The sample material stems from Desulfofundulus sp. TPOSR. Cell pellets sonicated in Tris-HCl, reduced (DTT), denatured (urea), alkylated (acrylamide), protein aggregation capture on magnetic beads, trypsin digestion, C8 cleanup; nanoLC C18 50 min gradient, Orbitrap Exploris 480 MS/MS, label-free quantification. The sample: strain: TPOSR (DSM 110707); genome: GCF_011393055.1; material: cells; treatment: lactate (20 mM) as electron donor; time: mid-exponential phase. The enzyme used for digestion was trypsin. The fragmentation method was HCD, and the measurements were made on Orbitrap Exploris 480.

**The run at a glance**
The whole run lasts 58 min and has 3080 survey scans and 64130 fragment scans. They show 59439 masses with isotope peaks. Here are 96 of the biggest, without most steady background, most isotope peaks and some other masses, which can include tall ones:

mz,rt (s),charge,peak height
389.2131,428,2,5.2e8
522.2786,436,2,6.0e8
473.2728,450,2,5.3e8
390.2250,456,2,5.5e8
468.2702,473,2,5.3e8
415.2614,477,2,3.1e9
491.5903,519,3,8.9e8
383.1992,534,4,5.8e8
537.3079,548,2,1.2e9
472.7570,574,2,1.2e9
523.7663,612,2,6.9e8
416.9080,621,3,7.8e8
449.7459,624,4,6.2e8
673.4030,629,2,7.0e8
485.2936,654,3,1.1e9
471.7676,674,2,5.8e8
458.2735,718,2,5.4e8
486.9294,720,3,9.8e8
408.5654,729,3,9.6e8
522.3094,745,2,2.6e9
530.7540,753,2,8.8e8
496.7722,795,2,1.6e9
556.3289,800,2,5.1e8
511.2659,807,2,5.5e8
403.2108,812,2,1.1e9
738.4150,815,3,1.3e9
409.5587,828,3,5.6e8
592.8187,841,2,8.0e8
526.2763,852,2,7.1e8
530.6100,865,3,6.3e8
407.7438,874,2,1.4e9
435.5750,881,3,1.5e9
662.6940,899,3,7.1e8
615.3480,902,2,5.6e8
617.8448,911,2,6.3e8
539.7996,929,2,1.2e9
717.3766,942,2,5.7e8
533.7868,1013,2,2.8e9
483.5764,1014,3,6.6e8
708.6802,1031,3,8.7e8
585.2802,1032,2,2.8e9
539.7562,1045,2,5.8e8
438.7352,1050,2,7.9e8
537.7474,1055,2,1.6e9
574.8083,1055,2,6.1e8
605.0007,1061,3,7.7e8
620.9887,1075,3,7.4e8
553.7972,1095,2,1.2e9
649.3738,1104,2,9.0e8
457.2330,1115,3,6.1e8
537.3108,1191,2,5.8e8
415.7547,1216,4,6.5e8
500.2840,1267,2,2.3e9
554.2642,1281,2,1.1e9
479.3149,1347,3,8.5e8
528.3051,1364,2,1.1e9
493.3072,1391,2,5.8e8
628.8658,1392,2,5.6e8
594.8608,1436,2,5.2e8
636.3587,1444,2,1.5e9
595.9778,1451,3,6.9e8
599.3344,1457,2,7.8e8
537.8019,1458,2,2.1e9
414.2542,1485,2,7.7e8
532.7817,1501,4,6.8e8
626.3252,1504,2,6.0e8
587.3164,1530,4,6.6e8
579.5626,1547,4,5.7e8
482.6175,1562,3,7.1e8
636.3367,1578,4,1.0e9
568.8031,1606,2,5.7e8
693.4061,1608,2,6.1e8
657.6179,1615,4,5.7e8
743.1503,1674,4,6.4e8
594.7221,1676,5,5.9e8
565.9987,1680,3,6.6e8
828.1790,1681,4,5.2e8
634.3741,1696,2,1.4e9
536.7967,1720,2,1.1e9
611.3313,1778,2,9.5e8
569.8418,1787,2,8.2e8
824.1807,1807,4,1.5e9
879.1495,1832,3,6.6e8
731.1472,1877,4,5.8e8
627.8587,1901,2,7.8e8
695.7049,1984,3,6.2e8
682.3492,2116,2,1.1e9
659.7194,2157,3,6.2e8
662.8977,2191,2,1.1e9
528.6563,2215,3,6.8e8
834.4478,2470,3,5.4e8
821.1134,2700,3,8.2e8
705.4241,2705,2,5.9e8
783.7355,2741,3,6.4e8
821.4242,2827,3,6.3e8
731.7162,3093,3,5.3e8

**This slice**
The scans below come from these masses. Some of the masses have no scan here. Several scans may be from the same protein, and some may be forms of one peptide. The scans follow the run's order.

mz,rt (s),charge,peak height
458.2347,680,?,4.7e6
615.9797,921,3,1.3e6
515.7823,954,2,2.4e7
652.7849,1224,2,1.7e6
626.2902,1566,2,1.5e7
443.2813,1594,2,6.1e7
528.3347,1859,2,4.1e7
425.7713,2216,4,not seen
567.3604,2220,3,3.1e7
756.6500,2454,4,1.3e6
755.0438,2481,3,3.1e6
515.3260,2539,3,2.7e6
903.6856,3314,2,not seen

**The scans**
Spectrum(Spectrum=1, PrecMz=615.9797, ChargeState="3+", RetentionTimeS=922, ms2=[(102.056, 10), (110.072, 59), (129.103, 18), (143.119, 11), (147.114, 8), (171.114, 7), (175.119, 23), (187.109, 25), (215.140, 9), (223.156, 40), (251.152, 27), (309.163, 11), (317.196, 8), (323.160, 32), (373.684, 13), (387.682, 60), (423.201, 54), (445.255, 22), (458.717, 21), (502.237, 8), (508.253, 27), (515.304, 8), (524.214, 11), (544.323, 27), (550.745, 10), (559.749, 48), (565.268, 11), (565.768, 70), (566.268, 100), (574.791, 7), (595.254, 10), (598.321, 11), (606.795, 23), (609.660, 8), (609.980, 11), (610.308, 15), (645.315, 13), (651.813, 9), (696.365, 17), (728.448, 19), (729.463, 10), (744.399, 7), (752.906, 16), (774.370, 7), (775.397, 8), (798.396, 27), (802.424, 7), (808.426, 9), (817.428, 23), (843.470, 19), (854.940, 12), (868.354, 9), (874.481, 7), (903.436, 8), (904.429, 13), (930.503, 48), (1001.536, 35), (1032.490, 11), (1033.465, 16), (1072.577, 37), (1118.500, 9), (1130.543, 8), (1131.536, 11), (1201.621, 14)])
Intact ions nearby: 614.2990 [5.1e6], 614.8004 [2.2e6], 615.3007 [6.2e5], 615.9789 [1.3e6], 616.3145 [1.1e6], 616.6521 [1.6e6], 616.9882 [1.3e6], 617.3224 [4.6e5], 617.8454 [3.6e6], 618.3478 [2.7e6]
Proposed sequence: HIAADHEAASDLAVQAAR, probability 0.99
From: Beta-ketoacyl-[acyl-carrier-protein] synthase III (fabH, A0A1M6ELZ2, Desulfofundulus thermosubterraneus)
Fragment annotation: 102.06 (imm. E); 110.07 (imm. H); 143.12 (internal AV-CO); 171.11 (internal AV); 175.12 (y1); 223.16 (a2); 251.15 (b2); 317.20 (y3); 323.16 (b6²⁺); 387.68 (b7²⁺); 423.20 (b8²⁺); 445.26 (y4); 458.72 (b9²⁺); 502.24 (b10²⁺); 508.25 (b5); 544.32 (y5); 550.75 (b11-H2O²⁺); 559.75 (b11²⁺); 609.98 (precursor-H2O³⁺); 610.31 (precursor-NH3³⁺); 645.32 (b6); 651.81 (b13²⁺); 728.45 (y7); 798.40 (y16²⁺); 843.47 (y8); 854.94 (y17²⁺); 930.50 (y9); 1001.54 (y10); 1072.58 (y11); 1118.50 (b11); 1201.62 (y12)

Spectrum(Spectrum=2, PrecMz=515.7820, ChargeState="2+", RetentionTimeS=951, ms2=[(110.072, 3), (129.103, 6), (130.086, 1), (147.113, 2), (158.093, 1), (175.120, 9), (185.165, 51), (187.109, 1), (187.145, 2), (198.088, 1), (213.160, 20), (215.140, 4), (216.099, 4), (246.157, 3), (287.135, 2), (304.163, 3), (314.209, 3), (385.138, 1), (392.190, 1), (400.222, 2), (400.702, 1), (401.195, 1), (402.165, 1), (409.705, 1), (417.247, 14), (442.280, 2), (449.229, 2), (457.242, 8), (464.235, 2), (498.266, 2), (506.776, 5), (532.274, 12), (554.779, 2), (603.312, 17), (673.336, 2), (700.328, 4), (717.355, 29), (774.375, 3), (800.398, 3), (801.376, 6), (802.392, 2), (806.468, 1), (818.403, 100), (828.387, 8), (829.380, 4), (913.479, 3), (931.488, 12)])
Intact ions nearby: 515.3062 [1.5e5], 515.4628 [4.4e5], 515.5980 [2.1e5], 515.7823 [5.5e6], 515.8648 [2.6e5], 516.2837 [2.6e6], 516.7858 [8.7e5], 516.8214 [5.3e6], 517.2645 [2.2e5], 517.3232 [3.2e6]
Proposed sequence: VLTNADLER, probability 0.99
From: Beta-ketoacyl-[acyl-carrier-protein] synthase III (fabH, A0A1M6ELZ2, Desulfofundulus thermosubterraneus)
Fragment annotation: 158.09 (y1-NH3); 175.12 (y1); 185.17 (a2); 187.15 (internal LT-CO); 198.09 (internal TN-H2O); 213.16 (b2); 215.14 (internal LT); 216.10 (internal TN); 287.14 (y2-NH3); 304.16 (y2); 314.21 (b3); 400.22 (y3-NH3); 400.70 (y7-H2O²⁺); 401.20 (y7-NH3²⁺); 402.17 (internal TNAD); 409.71 (y7²⁺); 417.25 (y3); 457.24 (y8-H2O²⁺); 506.78 (precursor-H2O²⁺); 532.27 (y4); 603.31 (y5); 700.33 (y6-NH3); 717.36 (y6); 800.40 (y7-H2O); 801.38 (y7-NH3); 818.40 (y7); 913.48 (y8-H2O); 931.49 (y8)

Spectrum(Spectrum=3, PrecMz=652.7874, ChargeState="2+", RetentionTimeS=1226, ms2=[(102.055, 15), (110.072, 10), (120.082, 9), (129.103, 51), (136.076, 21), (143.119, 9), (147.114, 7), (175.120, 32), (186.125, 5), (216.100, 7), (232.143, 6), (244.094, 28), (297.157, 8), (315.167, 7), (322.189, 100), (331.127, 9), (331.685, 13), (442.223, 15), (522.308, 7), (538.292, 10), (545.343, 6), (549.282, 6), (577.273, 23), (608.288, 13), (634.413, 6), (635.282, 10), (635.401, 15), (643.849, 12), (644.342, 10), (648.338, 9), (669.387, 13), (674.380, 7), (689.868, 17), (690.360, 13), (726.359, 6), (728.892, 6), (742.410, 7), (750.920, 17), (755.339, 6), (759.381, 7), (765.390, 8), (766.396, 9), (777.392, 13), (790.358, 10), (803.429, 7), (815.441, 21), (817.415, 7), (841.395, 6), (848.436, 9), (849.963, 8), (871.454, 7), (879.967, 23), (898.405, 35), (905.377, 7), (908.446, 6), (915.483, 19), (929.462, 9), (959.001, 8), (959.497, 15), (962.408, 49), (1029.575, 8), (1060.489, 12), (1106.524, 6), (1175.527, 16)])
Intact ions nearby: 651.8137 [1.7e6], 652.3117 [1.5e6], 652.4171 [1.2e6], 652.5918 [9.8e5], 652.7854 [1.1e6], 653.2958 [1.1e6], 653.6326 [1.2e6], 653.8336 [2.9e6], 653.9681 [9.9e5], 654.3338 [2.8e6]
Proposed sequence: GDAVGDTM(ox)FYGR, probability 0.99
From: Homoserine dehydrogenase (SAMN02745219_03400, A0A1M6MCQ2, Desulfofundulus thermosubterraneus)
Fragment annotation: 120.08 (imm. F); 136.08 (imm. Y); 175.12 (y1); 216.10 (a3); 232.14 (y2); 244.09 (b3); 726.36 (y6-CH4SO); 790.36 (y6); 898.41 (y8-CH4SO); 962.41 (y8)

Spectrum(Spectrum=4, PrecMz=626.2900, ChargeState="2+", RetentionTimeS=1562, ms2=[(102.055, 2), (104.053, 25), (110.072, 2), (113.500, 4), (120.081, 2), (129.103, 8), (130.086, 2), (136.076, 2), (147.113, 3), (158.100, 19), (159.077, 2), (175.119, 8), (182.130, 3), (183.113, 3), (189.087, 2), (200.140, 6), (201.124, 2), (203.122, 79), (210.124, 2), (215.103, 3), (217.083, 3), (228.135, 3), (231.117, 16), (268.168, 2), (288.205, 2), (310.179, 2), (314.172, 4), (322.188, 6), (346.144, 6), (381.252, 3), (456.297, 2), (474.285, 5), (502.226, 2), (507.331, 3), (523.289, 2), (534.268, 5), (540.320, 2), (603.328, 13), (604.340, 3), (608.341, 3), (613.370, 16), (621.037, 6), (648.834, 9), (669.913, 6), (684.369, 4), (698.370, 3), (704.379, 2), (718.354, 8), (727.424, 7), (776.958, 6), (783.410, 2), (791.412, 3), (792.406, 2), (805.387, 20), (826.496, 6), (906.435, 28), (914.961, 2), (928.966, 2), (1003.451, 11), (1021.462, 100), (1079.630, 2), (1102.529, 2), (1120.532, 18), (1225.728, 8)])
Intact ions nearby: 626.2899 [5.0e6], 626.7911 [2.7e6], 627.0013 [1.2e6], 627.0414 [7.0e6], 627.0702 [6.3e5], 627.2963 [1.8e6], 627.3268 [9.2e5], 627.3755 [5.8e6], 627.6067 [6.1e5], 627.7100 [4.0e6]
Proposed sequence: MVDTSDEWIR, probability 0.99
From: Beta-ketoacyl-[acyl-carrier-protein] synthase III (fabH, A0A1M6ELZ2, Desulfofundulus thermosubterraneus)
Fragment annotation: 102.06 (imm. E); 104.05 (imm. M); 175.12 (y1); 189.09 (internal TS); 203.12 (a2); 215.10 (internal VD); 217.08 (internal DT); 231.12 (b2); 288.21 (y2); 346.14 (b3); 474.29 (y3); 502.23 (y8-H2O²⁺); 603.33 (y4); 718.35 (y5); 805.39 (y6); 906.44 (y7); 1003.45 (y8-H2O); 1021.46 (y8); 1102.53 (y9-H2O); 1120.53 (y9)

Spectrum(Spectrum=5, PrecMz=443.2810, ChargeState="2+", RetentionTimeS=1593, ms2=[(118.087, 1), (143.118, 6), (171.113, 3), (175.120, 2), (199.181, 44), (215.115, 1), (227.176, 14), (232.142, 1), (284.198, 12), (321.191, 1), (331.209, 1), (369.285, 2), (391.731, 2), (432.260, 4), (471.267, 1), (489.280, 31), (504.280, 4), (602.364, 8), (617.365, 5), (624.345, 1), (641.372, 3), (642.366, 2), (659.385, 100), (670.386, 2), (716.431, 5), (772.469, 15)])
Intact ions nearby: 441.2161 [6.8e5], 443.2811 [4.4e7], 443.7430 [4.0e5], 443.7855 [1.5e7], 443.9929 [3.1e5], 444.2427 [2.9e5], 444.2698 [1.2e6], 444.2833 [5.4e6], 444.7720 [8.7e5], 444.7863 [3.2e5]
Proposed sequence: LLGLGTVGR, probability 0.99
From: Homoserine dehydrogenase (SAMN02745219_03400, A0A1M6MCQ2, Desulfofundulus thermosubterraneus)
Fragment annotation: 143.12 (internal LG-CO); 171.11 (internal LG); 175.12 (y1); 199.18 (a2); 215.12 (y2-NH3); 227.18 (b2); 232.14 (y2); 284.20 (b3); 321.19 (y7-H2O²⁺); 331.21 (y3); 432.26 (y4); 471.27 (y5-H2O); 489.28 (y5); 602.36 (y6); 641.37 (y7-H2O); 659.39 (y7); 772.47 (y8)

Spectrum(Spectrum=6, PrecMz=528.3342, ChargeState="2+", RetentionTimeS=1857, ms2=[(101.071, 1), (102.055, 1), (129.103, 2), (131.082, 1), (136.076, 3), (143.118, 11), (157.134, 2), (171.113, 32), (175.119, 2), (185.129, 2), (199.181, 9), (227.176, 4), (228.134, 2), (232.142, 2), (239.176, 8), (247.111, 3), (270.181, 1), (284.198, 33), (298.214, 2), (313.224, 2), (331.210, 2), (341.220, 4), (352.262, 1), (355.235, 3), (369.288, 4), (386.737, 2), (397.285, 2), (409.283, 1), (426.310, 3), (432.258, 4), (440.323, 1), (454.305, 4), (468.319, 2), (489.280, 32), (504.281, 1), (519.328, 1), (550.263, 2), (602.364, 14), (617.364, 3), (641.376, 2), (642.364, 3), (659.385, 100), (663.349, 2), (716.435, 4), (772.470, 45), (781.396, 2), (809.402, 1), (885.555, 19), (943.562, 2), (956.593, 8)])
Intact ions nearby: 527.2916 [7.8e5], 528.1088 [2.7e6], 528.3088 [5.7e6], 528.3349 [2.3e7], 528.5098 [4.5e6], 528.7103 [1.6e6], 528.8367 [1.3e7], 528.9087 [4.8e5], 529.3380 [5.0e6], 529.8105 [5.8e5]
Relative to scan 5, the neutral mass is about 170.11 Da heavier. Recurring here: that scan's y1, y2, y3, y4, y5, y6, y7 and y8. Moved by the same mass: scan 5's b2 to 397.29 (b4 here), b3 to 454.31 (b5 here).
Proposed sequence: VALLGLGTVGR, probability 0.99
From: Homoserine dehydrogenase (SAMN02745219_03400, A0A1M6MCQ2, Desulfofundulus thermosubterraneus)
Fragment annotation: 143.12 (a2); 157.13 (internal AL-CO); 171.11 (b2); 175.12 (y1); 185.13 (internal AL); 199.18 (internal LL-CO); 227.18 (internal LL); 228.13 (internal GLG); 232.14 (y2); 284.20 (b3); 298.21 (internal ALL); 331.21 (y3); 341.22 (internal LGLG); 355.24 (internal ALLG); 369.29 (a4); 386.74 (y8²⁺); 397.29 (b4); 426.31 (a5); 432.26 (y4); 454.31 (b5); 489.28 (y5); 519.33 (precursor-H2O²⁺); 602.36 (y6); 641.38 (y7-H2O); 642.36 (y7-NH3); 659.39 (y7); 772.47 (y8); 885.56 (y9); 956.59 (y10)

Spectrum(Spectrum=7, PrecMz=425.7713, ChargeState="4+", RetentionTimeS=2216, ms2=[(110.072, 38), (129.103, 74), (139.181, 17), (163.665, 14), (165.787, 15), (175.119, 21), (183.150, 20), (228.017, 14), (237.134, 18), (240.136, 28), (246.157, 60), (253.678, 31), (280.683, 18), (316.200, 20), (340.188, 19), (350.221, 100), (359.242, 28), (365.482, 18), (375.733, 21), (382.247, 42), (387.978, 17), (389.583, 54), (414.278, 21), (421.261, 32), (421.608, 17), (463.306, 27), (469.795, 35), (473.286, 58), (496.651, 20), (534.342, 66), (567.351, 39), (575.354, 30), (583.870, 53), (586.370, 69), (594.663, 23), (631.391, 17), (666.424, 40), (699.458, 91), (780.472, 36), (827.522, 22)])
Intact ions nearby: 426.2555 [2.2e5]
Proposed sequence: LVHIAPLEKLLNIAR, probability 0.99
From: NADH-quinone oxidoreductase subunit B (nuoB, A0A1M6KVK7, Desulfofundulus thermosubterraneus)
Fragment annotation: 110.07 (imm. H); 175.12 (y1); 237.13 (internal VH); 246.16 (y2); 316.20 (b6²⁺); 340.19 (internal PLE); 350.22 (b3); 359.24 (y3); 389.58 (y10³⁺); 414.28 (y7²⁺); 421.26 (internal VHIA); 463.31 (b4); 469.80 (y8-H2O²⁺); 473.29 (y4); 534.34 (b5); 575.35 (y10-NH3²⁺); 583.87 (y10²⁺); 586.37 (y5); 631.39 (b6); 699.46 (y6)

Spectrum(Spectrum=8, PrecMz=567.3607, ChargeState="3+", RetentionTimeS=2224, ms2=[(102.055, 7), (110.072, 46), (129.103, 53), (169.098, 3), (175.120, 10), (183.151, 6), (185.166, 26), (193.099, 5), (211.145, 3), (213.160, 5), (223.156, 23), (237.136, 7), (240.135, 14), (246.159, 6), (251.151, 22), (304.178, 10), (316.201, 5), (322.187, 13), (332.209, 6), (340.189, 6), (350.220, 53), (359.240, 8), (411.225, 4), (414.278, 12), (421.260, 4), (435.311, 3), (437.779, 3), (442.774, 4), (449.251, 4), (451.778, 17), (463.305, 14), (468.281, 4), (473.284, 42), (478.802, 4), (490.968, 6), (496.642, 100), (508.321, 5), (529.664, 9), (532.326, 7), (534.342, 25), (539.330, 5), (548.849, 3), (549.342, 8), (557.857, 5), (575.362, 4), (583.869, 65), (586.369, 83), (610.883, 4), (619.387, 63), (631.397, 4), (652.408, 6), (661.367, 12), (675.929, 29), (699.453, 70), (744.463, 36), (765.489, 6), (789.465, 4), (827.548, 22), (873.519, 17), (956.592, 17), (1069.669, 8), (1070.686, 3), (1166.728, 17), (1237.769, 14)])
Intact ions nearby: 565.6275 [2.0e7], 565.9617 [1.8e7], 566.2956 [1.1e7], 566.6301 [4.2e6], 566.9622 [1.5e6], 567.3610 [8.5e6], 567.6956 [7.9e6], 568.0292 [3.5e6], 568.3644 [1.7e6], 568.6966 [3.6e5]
The same neutral mass as scan 7, at another charge and at about the same time. Recurring here: that scan's y1, y2, y3, y4, y5, y6, y7²⁺ and y10²⁺.
Proposed sequence: LVHIAPLEKLLNIAR, probability 0.99
From: NADH-quinone oxidoreductase subunit B (nuoB, A0A1M6KVK7, Desulfofundulus thermosubterraneus)
Fragment annotation: 102.06 (imm. E); 110.07 (imm. H); 169.10 (internal AP); 175.12 (y1); 183.15 (internal PL-CO); 185.17 (a2); 211.15 (internal PL); 213.16 (b2); 223.16 (internal HI-CO); 237.14 (internal VH); 246.16 (y2); 251.15 (internal HI); 316.20 (b6²⁺); 322.19 (internal HIA); 332.21 (b3-H2O); 340.19 (internal PLE); 350.22 (b3); 359.24 (y3); 411.23 (internal APLE); 414.28 (y7²⁺); 421.26 (internal VHIA); 435.31 (a4); 463.31 (b4); 468.28 (internal PLEK); 473.28 (y4); 478.80 (y8²⁺); 496.64 (y13³⁺); 529.66 (y14³⁺); 534.34 (b5); 548.85 (b10-H2O²⁺); 549.34 (b10-NH3²⁺); 557.86 (b10²⁺); 583.87 (y10²⁺); 586.37 (y5); 619.39 (y11²⁺); 631.40 (b6); 675.93 (y12²⁺); 699.45 (y6); 827.55 (y7); 873.52 (b8); 956.59 (y8); 1069.67 (y9); 1166.73 (y10); 1237.77 (y11)

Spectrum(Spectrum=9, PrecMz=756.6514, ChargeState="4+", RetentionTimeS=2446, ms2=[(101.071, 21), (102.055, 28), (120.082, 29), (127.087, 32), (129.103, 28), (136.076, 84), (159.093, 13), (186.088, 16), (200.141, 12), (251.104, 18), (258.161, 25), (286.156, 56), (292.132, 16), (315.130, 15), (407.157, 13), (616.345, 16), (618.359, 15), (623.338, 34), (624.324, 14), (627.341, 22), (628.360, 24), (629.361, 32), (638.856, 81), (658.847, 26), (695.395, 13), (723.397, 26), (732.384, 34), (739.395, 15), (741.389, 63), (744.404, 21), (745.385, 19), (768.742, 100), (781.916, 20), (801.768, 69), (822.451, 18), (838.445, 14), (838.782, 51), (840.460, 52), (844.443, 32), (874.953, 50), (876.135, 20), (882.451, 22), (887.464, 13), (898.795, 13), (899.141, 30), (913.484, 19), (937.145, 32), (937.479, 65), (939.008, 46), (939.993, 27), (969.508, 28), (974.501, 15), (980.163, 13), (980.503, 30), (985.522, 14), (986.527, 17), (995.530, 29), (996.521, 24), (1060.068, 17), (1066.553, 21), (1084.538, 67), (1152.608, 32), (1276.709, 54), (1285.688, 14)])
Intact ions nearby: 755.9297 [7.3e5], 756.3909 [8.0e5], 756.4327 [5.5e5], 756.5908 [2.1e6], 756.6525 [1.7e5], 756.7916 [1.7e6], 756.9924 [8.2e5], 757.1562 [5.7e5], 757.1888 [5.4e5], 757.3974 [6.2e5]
Proposed sequence: VWINVDRYGNTSAASIPLALHEALEAGR, probability 0.90
From: Beta-ketoacyl-[acyl-carrier-protein] synthase III (fabH, A0A1M6ELZ2, Desulfofundulus thermosubterraneus)
Fragment annotation: 102.06 (imm. E); 136.08 (imm. Y); 159.09 (imm. W); 258.16 (a2); 286.16 (b2); 616.35 (y6); 638.86 (y12²⁺); 695.40 (y13²⁺); 745.39 (y7); 882.45 (y8); 913.48 (y26³⁺); 995.53 (y9); 1066.55 (y10); 1276.71 (y12)

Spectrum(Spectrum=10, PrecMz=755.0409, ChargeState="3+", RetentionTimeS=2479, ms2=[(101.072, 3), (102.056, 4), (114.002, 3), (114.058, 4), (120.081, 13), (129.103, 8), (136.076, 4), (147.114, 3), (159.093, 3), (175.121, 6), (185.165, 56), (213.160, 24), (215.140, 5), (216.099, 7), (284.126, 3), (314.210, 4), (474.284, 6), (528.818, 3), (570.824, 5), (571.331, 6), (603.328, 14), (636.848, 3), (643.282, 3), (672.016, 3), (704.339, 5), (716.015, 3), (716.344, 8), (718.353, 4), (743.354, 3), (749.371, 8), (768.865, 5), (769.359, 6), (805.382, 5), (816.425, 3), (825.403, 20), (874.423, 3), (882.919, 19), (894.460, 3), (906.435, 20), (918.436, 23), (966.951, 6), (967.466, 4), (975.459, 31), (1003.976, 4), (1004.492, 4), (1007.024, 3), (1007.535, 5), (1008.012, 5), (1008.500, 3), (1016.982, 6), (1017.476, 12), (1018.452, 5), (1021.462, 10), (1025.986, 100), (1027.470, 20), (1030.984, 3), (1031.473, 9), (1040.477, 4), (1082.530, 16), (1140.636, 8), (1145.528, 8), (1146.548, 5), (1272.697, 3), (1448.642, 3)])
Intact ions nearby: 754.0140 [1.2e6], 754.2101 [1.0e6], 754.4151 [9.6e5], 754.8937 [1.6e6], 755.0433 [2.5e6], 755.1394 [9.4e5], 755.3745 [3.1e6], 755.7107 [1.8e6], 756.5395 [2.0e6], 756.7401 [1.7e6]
Relative to scan 4, the neutral mass is about 1011.54 Da heavier. The peaks in common include scan 4's y1, y3, y4, y5, y6, y7 and y8.
Proposed sequence: VLTNADLERMVDTSDEWIR, probability 0.99
From: Beta-ketoacyl-[acyl-carrier-protein] synthase III (fabH, A0A1M6ELZ2, Desulfofundulus thermosubterraneus)
Fragment annotation: 102.06 (imm. E); 159.09 (imm. W); 175.12 (y1); 185.17 (a2); 213.16 (b2); 215.14 (internal LT); 216.10 (internal TN); 314.21 (b3); 474.28 (y3); 603.33 (y4); 704.34 (y11²⁺); 718.35 (y5); 749.37 (precursor-NH3³⁺); 768.87 (y12²⁺); 805.38 (y6); 825.40 (y13²⁺); 882.92 (y14²⁺); 906.44 (y7); 918.44 (y15²⁺); 966.95 (y16-NH3²⁺); 975.46 (y16²⁺); 1016.98 (y17-H2O²⁺); 1017.48 (y17-NH3²⁺); 1021.46 (y8); 1025.99 (y17²⁺); 1082.53 (y18²⁺)

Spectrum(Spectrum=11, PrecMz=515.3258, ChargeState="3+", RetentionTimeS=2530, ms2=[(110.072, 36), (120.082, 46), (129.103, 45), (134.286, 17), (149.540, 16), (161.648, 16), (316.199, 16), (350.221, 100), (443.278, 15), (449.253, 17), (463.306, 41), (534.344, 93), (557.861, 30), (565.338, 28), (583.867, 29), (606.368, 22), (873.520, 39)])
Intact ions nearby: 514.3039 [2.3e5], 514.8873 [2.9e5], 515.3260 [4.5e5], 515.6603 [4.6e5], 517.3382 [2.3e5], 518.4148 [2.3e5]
Compared with scan 7, this peptide measures about 156.10 Da lighter. The peaks in common include scan 7's b3, b4, b5 and b6²⁺.
Proposed sequence: LVHIAPLEKLLNIA, probability 0.90
From: NADH-quinone oxidoreductase subunit B (nuoB, A0A1M6KVK7, Desulfofundulus thermosubterraneus)
Fragment annotation: 110.07 (imm. H); 316.20 (b6²⁺); 350.22 (b3); 463.31 (b4); 534.34 (b5); 557.86 (b10²⁺); 873.52 (b8)

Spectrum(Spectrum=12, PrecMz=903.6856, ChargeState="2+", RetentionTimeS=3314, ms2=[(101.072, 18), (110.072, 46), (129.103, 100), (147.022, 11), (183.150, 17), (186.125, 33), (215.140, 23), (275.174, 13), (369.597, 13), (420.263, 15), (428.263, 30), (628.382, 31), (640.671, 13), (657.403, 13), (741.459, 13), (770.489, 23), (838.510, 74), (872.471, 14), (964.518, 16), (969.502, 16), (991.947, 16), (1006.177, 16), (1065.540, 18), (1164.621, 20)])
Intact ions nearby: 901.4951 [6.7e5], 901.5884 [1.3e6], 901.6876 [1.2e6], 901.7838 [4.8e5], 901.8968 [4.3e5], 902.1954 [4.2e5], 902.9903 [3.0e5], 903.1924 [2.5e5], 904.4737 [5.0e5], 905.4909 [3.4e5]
Proposed sequence: no peptide assigned

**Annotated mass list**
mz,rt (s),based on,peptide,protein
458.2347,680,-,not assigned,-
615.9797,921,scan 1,HIAADHEAASDLAVQAAR,fabH
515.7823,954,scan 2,VLTNADLER,fabH
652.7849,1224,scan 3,GDAVGDTM(ox)FYGR,Homoserine dehydrogenase (A0A1M6MCQ2)
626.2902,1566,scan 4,MVDTSDEWIR,fabH
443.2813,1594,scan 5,LLGLGTVGR,Homoserine dehydrogenase (A0A1M6MCQ2)
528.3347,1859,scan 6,VALLGLGTVGR,Homoserine dehydrogenase (A0A1M6MCQ2)
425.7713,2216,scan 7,LVHIAPLEKLLNIAR,nuoB
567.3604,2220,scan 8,LVHIAPLEKLLNIAR,nuoB
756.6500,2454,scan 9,VWINVDRYGNTSAASIPLALHEALEAGR,fabH
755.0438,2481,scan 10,VLTNADLERMVDTSDEWIR,fabH
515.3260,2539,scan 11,LVHIAPLEKLLNIA,nuoB
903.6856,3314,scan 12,not assigned,-

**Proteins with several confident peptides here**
- Scans 1, 2, 4, 9 and 10: 5 peptides of Beta-ketoacyl-[acyl-carrier-protein] synthase III (fabH, A0A1M6ELZ2, Desulfofundulus thermosubterraneus). These scans cover residues 21-39, 48-65 and 278-305 of its 351 residues.
- Scans 3, 5 and 6: 3 peptides of Homoserine dehydrogenase (SAMN02745219_03400, A0A1M6MCQ2, Desulfofundulus thermosubterraneus). These scans cover residues 7-17 and 289-300 of its 429 residues.
- Scans 7, 8 and 11: 2 peptides of NADH-quinone oxidoreductase subunit B (nuoB, A0A1M6KVK7, Desulfofundulus thermosubterraneus). These scans cover residues 26-40 of its 179 residues.